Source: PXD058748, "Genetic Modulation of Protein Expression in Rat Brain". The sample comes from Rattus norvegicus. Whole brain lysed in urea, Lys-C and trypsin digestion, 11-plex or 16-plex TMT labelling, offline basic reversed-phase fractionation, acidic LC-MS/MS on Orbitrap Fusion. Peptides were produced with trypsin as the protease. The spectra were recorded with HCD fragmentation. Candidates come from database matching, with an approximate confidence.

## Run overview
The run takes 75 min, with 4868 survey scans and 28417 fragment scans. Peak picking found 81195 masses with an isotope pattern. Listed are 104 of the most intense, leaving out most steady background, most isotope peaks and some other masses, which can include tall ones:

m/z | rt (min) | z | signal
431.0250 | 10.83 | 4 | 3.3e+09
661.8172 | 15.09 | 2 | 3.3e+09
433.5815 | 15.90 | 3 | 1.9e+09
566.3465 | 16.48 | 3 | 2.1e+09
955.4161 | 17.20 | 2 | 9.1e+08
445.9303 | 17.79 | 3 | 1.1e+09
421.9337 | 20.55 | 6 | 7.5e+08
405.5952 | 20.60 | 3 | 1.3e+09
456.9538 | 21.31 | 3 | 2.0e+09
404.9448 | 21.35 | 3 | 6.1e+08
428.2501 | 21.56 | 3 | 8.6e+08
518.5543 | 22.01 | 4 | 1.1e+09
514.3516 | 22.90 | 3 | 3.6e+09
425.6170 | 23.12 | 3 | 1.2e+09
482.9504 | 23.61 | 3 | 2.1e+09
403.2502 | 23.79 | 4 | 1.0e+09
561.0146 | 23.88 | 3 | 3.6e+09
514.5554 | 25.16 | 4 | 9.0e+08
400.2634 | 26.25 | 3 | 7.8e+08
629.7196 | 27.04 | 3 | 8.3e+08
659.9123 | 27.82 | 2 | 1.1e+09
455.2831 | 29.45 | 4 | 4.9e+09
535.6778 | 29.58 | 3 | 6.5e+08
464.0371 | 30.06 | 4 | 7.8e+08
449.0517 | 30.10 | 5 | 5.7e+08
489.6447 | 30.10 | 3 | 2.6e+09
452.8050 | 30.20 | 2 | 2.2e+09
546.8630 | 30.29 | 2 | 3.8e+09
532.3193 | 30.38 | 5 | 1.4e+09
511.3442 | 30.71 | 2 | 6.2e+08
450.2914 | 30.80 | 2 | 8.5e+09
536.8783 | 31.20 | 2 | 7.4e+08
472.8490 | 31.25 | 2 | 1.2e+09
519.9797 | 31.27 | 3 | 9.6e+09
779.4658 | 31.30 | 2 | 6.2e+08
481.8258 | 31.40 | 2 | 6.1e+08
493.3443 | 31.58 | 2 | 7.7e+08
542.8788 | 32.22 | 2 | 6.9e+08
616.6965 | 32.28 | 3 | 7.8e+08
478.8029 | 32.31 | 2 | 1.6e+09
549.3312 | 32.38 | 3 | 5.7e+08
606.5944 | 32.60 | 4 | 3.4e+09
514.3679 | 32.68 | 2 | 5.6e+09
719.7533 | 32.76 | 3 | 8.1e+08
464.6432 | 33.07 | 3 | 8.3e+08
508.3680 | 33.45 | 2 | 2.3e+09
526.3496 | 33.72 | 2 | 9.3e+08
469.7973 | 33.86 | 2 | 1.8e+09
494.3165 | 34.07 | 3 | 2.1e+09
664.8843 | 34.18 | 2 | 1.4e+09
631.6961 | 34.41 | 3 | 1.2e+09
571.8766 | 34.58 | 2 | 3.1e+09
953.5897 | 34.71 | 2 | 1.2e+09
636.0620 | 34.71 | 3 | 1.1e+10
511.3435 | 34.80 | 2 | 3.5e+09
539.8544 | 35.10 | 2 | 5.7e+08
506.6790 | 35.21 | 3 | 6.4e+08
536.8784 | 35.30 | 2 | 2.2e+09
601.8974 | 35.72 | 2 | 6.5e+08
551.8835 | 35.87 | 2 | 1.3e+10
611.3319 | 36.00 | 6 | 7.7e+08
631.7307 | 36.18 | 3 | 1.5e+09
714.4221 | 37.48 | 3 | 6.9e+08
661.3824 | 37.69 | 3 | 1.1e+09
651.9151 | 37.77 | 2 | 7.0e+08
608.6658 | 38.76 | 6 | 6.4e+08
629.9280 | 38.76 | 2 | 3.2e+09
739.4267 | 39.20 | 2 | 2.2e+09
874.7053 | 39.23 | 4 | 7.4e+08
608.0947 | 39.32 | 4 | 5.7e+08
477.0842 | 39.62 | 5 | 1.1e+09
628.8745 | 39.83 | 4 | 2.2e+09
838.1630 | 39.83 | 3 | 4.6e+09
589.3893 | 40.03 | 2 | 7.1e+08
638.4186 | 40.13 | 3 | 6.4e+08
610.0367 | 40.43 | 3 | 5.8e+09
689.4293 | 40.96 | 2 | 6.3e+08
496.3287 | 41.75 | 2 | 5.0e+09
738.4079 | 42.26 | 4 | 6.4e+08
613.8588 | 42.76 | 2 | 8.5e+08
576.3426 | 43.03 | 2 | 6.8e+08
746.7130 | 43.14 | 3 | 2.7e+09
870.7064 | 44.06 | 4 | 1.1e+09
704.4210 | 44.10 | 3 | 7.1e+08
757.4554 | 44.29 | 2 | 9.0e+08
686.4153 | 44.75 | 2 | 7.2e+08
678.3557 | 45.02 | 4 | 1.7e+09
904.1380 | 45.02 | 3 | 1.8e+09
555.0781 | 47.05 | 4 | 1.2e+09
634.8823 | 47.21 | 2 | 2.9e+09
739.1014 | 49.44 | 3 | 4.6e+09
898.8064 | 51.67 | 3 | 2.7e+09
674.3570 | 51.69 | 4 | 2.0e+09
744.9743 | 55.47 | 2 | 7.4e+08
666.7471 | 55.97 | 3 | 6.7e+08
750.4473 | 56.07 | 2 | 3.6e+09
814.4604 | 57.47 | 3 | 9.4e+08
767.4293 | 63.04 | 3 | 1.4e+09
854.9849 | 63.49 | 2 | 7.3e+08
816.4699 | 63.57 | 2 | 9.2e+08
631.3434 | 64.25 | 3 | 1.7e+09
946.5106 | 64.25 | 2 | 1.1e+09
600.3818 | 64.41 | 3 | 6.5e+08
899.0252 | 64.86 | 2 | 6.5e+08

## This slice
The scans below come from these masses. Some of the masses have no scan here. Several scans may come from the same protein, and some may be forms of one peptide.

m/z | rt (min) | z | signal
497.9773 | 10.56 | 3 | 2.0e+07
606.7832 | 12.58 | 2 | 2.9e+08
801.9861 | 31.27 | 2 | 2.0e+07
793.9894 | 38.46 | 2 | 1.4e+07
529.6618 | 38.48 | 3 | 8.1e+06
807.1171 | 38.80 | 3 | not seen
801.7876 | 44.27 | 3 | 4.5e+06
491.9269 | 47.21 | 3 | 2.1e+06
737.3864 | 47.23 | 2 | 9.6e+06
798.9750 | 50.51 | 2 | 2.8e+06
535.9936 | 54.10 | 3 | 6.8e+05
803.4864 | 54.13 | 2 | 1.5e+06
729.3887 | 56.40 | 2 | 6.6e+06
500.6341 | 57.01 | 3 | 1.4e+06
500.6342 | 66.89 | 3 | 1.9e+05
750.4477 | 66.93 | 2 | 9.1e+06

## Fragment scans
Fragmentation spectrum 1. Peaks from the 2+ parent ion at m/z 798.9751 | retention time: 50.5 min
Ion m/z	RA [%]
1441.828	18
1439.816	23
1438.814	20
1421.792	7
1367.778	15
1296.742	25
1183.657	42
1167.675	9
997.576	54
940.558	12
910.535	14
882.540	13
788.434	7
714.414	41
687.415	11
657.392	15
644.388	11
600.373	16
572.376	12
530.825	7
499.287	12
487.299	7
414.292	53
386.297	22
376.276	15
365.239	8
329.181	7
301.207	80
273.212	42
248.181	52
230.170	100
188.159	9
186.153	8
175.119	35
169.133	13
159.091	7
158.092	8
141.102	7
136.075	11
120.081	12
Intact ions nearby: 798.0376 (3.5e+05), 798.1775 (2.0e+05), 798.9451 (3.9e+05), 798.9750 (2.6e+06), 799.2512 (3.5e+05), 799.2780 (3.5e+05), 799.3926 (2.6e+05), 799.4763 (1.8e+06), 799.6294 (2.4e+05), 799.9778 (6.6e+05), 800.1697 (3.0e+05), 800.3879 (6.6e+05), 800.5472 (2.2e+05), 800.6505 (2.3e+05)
Assignment: [TMT6plex]-ALWGGPVSLGAIAR (0.99)
Protein: Pecanex-like protein (Pcnx3, D3ZSQ1)
Explained peaks:
158.092 y1-17
159.091 imm(W)
175.119 y1
230.170 intact tag
273.212 a1
301.207 b1
329.181 internal SLGA
386.297 a2
414.292 b2
487.299 y5
572.376 a3
600.373 b3
657.392 b4
687.415 y7
714.414 b5
882.540 a7
910.535 b7
940.558 y10
997.576 b8
1167.675 b10
1183.657 y12
1296.742 y13

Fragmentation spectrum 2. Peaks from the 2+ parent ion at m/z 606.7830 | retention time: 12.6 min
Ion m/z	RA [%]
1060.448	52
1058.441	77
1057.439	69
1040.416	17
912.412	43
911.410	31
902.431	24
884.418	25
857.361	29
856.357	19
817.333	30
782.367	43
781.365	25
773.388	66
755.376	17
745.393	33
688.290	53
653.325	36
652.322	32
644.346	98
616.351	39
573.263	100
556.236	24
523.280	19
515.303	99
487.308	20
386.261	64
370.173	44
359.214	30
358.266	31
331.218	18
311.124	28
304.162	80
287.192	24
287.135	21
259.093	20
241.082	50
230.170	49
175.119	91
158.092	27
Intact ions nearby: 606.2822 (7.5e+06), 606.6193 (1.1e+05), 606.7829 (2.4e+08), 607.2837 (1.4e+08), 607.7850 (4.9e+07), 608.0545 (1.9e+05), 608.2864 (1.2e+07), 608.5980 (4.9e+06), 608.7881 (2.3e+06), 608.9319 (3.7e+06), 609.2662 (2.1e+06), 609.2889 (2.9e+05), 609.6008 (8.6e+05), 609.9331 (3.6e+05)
Assignment: [TMT6plex]-EYEEEER (0.90)
Protein: Hsp90 co-chaperone Cdc37 (Cdc37, Q63692)
Explained peaks:
158.092 y1-17
175.119 y1
230.170 intact tag
287.135 y2-17
304.162 y2
331.218 a1
359.214 b1

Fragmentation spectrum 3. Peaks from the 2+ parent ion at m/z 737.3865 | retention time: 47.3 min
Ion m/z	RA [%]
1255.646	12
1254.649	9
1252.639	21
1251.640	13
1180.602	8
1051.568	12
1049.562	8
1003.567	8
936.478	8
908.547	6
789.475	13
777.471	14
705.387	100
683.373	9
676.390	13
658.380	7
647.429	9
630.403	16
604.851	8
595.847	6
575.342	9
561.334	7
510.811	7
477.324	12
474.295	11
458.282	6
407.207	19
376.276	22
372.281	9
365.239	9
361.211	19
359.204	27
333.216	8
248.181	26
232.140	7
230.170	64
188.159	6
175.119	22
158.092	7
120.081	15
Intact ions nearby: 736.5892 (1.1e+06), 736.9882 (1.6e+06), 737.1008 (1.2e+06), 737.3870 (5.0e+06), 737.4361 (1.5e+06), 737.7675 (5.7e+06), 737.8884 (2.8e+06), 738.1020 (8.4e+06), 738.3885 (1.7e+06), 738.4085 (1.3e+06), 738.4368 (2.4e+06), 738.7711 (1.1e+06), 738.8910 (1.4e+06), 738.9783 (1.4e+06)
Assignment: [TMT6plex]-MITTLFDTM[Oxidation]R (0.99)
Protein: Glutamate receptor ionotropic, delta-2 (Grid2, Q63226)
Explained peaks:
120.081 imm(F)
158.092 y1-17
175.119 y1
230.170 intact tag
333.216 a1
359.204 y3-64
361.211 b1
474.295 b2
575.342 b3
658.380 b4-18
676.390 b4
705.387 precursor-64^2
789.475 b5
936.478 y8-64
1049.562 y9-64
1051.568 b7

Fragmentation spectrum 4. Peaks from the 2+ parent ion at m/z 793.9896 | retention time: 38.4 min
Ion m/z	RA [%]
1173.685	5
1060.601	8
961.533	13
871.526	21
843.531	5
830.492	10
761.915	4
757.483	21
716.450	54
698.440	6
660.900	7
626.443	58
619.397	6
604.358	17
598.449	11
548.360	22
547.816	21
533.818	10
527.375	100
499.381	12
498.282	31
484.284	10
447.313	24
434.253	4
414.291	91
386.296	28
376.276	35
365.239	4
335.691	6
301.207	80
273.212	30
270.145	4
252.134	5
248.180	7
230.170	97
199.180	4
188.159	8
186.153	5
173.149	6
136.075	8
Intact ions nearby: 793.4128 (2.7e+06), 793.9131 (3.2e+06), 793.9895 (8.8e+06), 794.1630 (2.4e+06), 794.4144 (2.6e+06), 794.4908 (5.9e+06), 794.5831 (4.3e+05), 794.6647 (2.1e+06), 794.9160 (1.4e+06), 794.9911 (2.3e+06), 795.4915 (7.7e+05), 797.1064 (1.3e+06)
Assignment: [TMT6plex]-AILVMNPATAK[TMT6plex] (0.99)
Protein: Glutamate receptor ionotropic, delta-2 (Grid2, Q63226)
Explained peaks:
230.170 intact tag
252.134 internal PAT-18
270.145 internal PAT
273.212 a1
301.207 b1
376.276 y1
386.296 a2
414.291 b2
447.313 y2
499.381 a3
527.375 b3
548.360 y3
598.449 a4
619.397 y4
626.443 b4
698.440 y5-18
716.450 y5
757.483 b5
830.492 y6
843.531 a6
871.526 b6
961.533 y7
1060.601 y8
1173.685 y9

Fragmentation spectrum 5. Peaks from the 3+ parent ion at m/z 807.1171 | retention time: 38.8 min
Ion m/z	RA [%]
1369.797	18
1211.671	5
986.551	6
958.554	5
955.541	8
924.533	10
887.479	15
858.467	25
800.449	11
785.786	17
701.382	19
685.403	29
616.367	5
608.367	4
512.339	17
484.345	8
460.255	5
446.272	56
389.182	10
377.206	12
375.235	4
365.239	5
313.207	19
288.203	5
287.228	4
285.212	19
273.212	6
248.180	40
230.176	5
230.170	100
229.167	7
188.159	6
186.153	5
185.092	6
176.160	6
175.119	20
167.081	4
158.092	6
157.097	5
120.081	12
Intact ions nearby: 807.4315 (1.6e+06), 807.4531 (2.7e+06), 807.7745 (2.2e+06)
Assignment: [TMT6plex]-M[Oxidation]PSFGVSVPGK[TMT6plex]PTVDASLR (0.90)
Protein: AHNAK nucleoprotein 2 (Ahnak2, A0A8I6AAE1)
Explained peaks:
120.081 imm(F)
158.092 y1-17
175.119 y1
230.170 intact tag
288.203 y2
375.235 y3
377.206 b1
389.182 internal PSFG
446.272 y4
512.339 internal PGK[TMT6plex]
608.367 y9^2
685.403 y11^2
701.382 b5-64
785.786 precursor-64^3
800.449 b6-64
858.467 y8
887.479 b7-64
986.551 b8-64
1369.797 y11

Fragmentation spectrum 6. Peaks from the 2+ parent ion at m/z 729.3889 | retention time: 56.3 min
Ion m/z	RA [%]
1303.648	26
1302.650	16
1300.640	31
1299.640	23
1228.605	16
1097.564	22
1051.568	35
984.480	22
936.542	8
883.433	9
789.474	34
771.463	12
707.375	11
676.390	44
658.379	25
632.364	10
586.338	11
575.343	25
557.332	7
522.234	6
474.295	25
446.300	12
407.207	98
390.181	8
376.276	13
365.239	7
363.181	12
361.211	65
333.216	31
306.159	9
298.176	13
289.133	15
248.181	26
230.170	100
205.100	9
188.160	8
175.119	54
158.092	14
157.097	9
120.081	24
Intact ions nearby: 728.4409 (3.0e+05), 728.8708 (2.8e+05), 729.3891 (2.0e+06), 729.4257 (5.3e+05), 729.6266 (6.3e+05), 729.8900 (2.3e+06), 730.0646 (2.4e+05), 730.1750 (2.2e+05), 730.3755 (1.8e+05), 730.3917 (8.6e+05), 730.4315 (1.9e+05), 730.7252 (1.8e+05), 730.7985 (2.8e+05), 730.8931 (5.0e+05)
Against scan 3, the neutral mass is about 16.00 Da lighter. The peaks in common include scan 3's b1, b2, b3, b4, b5, b7 and y1.
Assignment: [TMT6plex]-MITTLFDTMR (0.99)
Protein: Glutamate receptor ionotropic, delta-2 (Grid2, Q63226)
Explained peaks:
120.081 imm(F)
158.092 y1-17
175.119 y1
230.170 intact tag
289.133 y2-17
306.159 y2
333.216 a1
361.211 b1
390.181 y3-17
407.207 y3
446.300 a2
474.295 b2
522.234 y4
557.332 b3-18
575.343 b3
658.379 b4-18
676.390 b4
771.463 b5-18
789.474 b5
883.433 y7
936.542 b6
984.480 y8
1051.568 b7
1097.564 y9

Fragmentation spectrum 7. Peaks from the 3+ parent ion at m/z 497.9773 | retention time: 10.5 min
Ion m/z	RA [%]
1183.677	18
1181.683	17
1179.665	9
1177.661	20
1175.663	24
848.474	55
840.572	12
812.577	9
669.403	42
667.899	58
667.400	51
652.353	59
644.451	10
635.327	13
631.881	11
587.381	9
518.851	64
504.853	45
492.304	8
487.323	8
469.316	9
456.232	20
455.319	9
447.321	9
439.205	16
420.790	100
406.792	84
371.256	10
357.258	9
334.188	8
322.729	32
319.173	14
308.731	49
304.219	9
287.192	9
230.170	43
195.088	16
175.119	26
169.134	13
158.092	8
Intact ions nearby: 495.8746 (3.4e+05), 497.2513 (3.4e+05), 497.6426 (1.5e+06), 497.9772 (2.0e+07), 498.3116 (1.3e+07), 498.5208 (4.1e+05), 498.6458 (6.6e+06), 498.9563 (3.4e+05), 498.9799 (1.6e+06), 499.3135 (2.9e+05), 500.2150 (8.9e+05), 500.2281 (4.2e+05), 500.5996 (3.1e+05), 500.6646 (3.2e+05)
Assignment: [TMT6plex]-GK[TMT6plex]PVPVHGSR (0.99)
Protein: 2',3'-cyclic-nucleotide 3'-phosphodiesterase (Cnp, P13233)
Explained peaks:
158.092 y1-17
175.119 y1
195.088 internal HG
230.170 intact tag
287.192 b1
319.173 y3
322.729 b2^2
334.188 internal PVH
371.256 b3^2
420.790 b4^2
439.205 y4-17
455.319 internal K[TMT6plex]P
456.232 y4
469.316 b5^2
492.304 precursor-17^3
518.851 b6^2
587.381 b7^2
635.327 y6-17
644.451 b2
652.353 y6
812.577 a4
840.572 b4
848.474 y8

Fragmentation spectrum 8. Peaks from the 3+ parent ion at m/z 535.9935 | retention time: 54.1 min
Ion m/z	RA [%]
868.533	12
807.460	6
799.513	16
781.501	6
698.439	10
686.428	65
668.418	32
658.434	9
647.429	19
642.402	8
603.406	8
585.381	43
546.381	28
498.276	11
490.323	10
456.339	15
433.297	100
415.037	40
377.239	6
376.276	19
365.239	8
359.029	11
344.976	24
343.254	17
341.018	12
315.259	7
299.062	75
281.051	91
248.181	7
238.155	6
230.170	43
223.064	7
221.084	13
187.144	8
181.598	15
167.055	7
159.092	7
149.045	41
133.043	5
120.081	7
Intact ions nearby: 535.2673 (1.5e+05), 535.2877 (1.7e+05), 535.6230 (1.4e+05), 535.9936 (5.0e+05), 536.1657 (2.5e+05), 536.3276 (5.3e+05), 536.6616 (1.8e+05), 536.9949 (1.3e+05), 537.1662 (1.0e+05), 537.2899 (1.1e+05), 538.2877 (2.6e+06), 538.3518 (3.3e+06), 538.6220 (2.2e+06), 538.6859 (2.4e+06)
Assignment: [TMT6plex]-ILETLC[Carbamidomethyl]TLGK[TMT6plex] (0.99)
Protein: FHF complex subunit HOOK interacting protein 2B (Fhip2b, B5DEJ2)
Explained peaks:
133.043 imm(C(cam))
230.170 intact tag
315.259 a1
343.254 b1
376.276 y1
433.297 y2
456.339 b2
546.381 y3
585.381 b3
647.429 y4
658.434 a4
668.418 b4-18
686.428 b4
781.501 b5-18
799.513 b5
807.460 y5

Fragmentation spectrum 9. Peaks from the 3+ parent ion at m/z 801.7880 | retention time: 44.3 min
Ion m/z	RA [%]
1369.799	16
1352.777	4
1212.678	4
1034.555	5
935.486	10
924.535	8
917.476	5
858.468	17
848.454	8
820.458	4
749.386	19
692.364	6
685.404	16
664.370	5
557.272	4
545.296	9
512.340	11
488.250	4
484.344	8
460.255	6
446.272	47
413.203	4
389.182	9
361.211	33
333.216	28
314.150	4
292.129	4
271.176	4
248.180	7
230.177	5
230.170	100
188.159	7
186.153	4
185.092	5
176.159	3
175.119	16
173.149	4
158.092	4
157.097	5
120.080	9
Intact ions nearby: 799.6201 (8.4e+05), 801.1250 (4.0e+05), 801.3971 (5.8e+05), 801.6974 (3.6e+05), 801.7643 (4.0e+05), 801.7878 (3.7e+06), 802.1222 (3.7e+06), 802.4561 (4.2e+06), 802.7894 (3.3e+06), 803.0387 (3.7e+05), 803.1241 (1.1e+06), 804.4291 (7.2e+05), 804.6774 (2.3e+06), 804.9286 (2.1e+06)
Relative to scan 5, the neutral mass is about 15.99 Da lighter. Recurring here: that scan's y1, y4, y8, y11 and y11^2. Shifted by that mass: scan 5's b1 to 361.211.
Assignment: [TMT6plex]-MPSFGVSVPGK[TMT6plex]PTVDASLR (0.99)
Protein: AHNAK nucleoprotein 2 (Ahnak2, A0A8I6AAE1)
Explained peaks:
120.080 imm(F)
157.097 internal GV
158.092 y1-17
175.119 y1
185.092 internal PS
230.170 intact tag
271.176 y2-17
292.129 internal SFG
333.216 a1
361.211 b1
389.182 internal PSFG
413.203 internal PTVD
446.272 y4
488.250 internal PSFGV
512.340 internal PGK[TMT6plex]
545.296 b3
664.370 a4
685.404 y11^2
692.364 b4
749.386 b5
820.458 a6
848.454 b6
858.468 y8
917.476 b7-18
935.486 b7
1034.555 b8
1352.777 y11-17
1369.799 y11

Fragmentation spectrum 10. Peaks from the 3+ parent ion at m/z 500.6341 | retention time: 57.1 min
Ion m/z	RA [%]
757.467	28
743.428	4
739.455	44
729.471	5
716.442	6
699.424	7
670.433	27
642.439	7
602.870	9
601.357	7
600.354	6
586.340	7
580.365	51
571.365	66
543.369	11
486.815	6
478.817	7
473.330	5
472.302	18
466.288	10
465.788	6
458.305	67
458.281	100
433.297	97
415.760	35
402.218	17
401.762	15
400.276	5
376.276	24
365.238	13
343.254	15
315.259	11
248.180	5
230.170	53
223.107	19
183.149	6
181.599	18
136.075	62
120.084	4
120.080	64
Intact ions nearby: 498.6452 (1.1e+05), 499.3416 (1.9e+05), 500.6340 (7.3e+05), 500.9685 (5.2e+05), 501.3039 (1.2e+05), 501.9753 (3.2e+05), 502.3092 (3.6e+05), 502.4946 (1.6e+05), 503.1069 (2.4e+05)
Assignment: [TMT6plex]-LDLVSYFGK[TMT6plex] (0.99)
Protein: 2',3'-cyclic-nucleotide 3'-phosphodiesterase (Cnp, P13233)
Explained peaks:
120.080 imm(F)
136.075 imm(Y)
230.170 intact tag
315.259 a1
343.254 b1
376.276 y1
433.297 y2
458.281 b2
543.369 a3
571.365 b3
580.365 y3
642.439 a4
670.433 b4
729.471 a5
739.455 b5-18
743.428 y4
757.467 b5

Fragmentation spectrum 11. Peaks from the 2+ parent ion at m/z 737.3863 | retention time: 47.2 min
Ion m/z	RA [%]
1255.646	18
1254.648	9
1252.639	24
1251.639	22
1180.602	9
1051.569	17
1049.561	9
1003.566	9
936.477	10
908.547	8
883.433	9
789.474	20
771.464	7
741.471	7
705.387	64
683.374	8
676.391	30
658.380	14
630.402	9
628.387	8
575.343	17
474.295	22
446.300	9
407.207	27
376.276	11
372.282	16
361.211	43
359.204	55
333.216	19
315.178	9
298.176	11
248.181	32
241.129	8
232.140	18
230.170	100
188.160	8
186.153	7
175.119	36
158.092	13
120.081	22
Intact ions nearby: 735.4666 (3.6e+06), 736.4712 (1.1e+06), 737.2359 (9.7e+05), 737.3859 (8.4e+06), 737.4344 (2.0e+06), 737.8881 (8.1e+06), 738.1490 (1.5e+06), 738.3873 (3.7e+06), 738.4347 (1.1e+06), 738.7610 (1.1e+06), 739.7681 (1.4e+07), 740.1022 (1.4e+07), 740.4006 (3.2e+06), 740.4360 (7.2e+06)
Same precursor as scan 3 and at about the same time. The peaks in common include scan 3's b1, b2, b3, b4, b5, b7 and y1.
Assignment: [TMT6plex]-MITTLFDTM[Oxidation]R (0.99)
Protein: Glutamate receptor ionotropic, delta-2 (Grid2, Q63226)
Explained peaks:
120.081 imm(F)
158.092 y1-17
175.119 y1
230.170 intact tag
333.216 a1
359.204 y3-64
361.211 b1
446.300 a2
474.295 b2
575.343 b3
658.380 b4-18
676.391 b4
705.387 precursor-64^2
771.464 b5-18
789.474 b5
936.477 y8-64
1049.561 y9-64
1051.569 b7

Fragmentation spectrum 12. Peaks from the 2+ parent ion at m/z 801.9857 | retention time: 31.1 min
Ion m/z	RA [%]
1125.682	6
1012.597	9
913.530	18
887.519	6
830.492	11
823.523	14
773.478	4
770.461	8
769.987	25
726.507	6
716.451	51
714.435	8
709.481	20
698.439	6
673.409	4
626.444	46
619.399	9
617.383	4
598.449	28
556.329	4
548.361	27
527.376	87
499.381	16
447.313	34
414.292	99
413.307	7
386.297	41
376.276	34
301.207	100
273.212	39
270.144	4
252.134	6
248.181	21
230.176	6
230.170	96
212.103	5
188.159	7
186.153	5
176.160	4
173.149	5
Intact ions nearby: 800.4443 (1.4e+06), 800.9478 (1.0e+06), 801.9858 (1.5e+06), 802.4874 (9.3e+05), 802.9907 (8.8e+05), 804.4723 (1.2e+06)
Compared with scan 4, this peptide measures about 15.99 Da heavier. Recurring here: scan 4's b3, b4, y1, y2, y3, y4, y5 and y6. Shifted by that mass: that scan's b5 to 773.478, b6 to 887.519.
Assignment: [TMT6plex]-AILVM[Oxidation]NPATAK[TMT6plex] (0.99)
Protein: Glutamate receptor ionotropic, delta-2 (Grid2, Q63226)
Explained peaks:
212.103 internal NP
230.170 intact tag
252.134 internal PAT-18
270.144 internal PAT
273.212 a1
301.207 b1
376.276 y1
386.297 a2
414.292 b2
447.313 y2
499.381 a3
527.376 b3
548.361 y3
598.449 a4
619.399 y4
626.444 b4
698.439 y5-18
709.481 b5-64
716.451 y5
769.987 precursor-64^2
773.478 b5
823.523 b6-64
830.492 y6
887.519 b6
913.530 y7-64
1012.597 y8-64
1125.682 y9-64

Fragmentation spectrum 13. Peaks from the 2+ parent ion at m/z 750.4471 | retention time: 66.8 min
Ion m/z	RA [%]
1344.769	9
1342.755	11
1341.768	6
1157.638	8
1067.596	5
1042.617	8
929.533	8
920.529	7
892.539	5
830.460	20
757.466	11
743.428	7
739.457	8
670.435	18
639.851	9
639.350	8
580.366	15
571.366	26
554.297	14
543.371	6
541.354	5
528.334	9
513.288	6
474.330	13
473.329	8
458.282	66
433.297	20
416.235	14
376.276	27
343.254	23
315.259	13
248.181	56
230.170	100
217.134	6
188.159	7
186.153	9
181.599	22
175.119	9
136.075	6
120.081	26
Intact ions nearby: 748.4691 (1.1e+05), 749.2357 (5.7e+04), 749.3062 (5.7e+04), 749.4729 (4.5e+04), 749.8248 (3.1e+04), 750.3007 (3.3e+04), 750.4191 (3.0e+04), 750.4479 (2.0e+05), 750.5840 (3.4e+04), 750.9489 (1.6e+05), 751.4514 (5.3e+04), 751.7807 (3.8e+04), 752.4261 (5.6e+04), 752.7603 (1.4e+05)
The same neutral mass as scan 10, at another charge, but 10 min later. Shared peaks include scan 10's b2, b3, b4, b5, y1, y2, y3 and y4.
Assignment: [TMT6plex]-LDLVSYFGK[TMT6plex] (0.99)
Protein: 2',3'-cyclic-nucleotide 3'-phosphodiesterase (Cnp, P13233)
Explained peaks:
120.081 imm(F)
136.075 imm(Y)
230.170 intact tag
315.259 a1
343.254 b1
376.276 y1
433.297 y2
458.282 b2
543.371 a3
571.366 b3
580.366 y3
670.435 b4
739.457 b5-18
743.428 y4
757.466 b5
830.460 y5
892.539 a6
920.529 b6
929.533 y6
1042.617 y7
1067.596 b7
1157.638 y8

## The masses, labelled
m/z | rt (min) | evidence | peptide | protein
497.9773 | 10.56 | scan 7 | [TMT6plex]-GK[TMT6plex]PVPVHGSR | Cnp
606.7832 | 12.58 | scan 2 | [TMT6plex]-EYEEEER | Cdc37
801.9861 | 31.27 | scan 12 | [TMT6plex]-AILVM[Oxidation]NPATAK[TMT6plex] | Grid2
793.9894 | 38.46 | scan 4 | [TMT6plex]-AILVMNPATAK[TMT6plex] | Grid2
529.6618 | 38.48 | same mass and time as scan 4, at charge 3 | [TMT6plex]-AILVMNPATAK[TMT6plex] | Grid2
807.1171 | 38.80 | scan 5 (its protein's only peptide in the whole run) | [TMT6plex]-M[Oxidation]PSFGVSVPGK[TMT6plex]PTVDASLR | Ahnak2 (rests on one peptide)
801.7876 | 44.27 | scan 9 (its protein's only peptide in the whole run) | [TMT6plex]-MPSFGVSVPGK[TMT6plex]PTVDASLR | Ahnak2 (rests on one peptide)
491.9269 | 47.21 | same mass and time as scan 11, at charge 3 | [TMT6plex]-MITTLFDTM[Oxidation]R | Grid2
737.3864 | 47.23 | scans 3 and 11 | [TMT6plex]-MITTLFDTM[Oxidation]R | Grid2
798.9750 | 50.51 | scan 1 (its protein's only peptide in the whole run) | [TMT6plex]-ALWGGPVSLGAIAR | Pcnx3 (rests on one peptide)
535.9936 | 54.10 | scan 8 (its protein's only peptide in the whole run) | [TMT6plex]-ILETLC[Carbamidomethyl]TLGK[TMT6plex] | Fhip2b (rests on one peptide)
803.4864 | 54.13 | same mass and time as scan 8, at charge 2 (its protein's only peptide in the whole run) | [TMT6plex]-ILETLC[Carbamidomethyl]TLGK[TMT6plex] | Fhip2b (rests on one peptide)
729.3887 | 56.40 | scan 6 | [TMT6plex]-MITTLFDTMR | Grid2
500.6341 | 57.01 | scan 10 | [TMT6plex]-LDLVSYFGK[TMT6plex] | Cnp
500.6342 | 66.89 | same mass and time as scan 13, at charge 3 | [TMT6plex]-LDLVSYFGK[TMT6plex] | Cnp
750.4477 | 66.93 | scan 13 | [TMT6plex]-LDLVSYFGK[TMT6plex] | Cnp

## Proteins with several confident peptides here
- Scans 3, 4, 6, 11 and 12: 2 peptides of Glutamate receptor ionotropic, delta-2 (Grid2, Q63226). These scans cover residues 207-216 and 230-240 of its 1007 residues.
- Scans 7, 10 and 13: 2 peptides of 2',3'-cyclic-nucleotide 3'-phosphodiesterase (Cnp, P13233). These scans cover residues 235-243 and 400-409 of its 420 residues.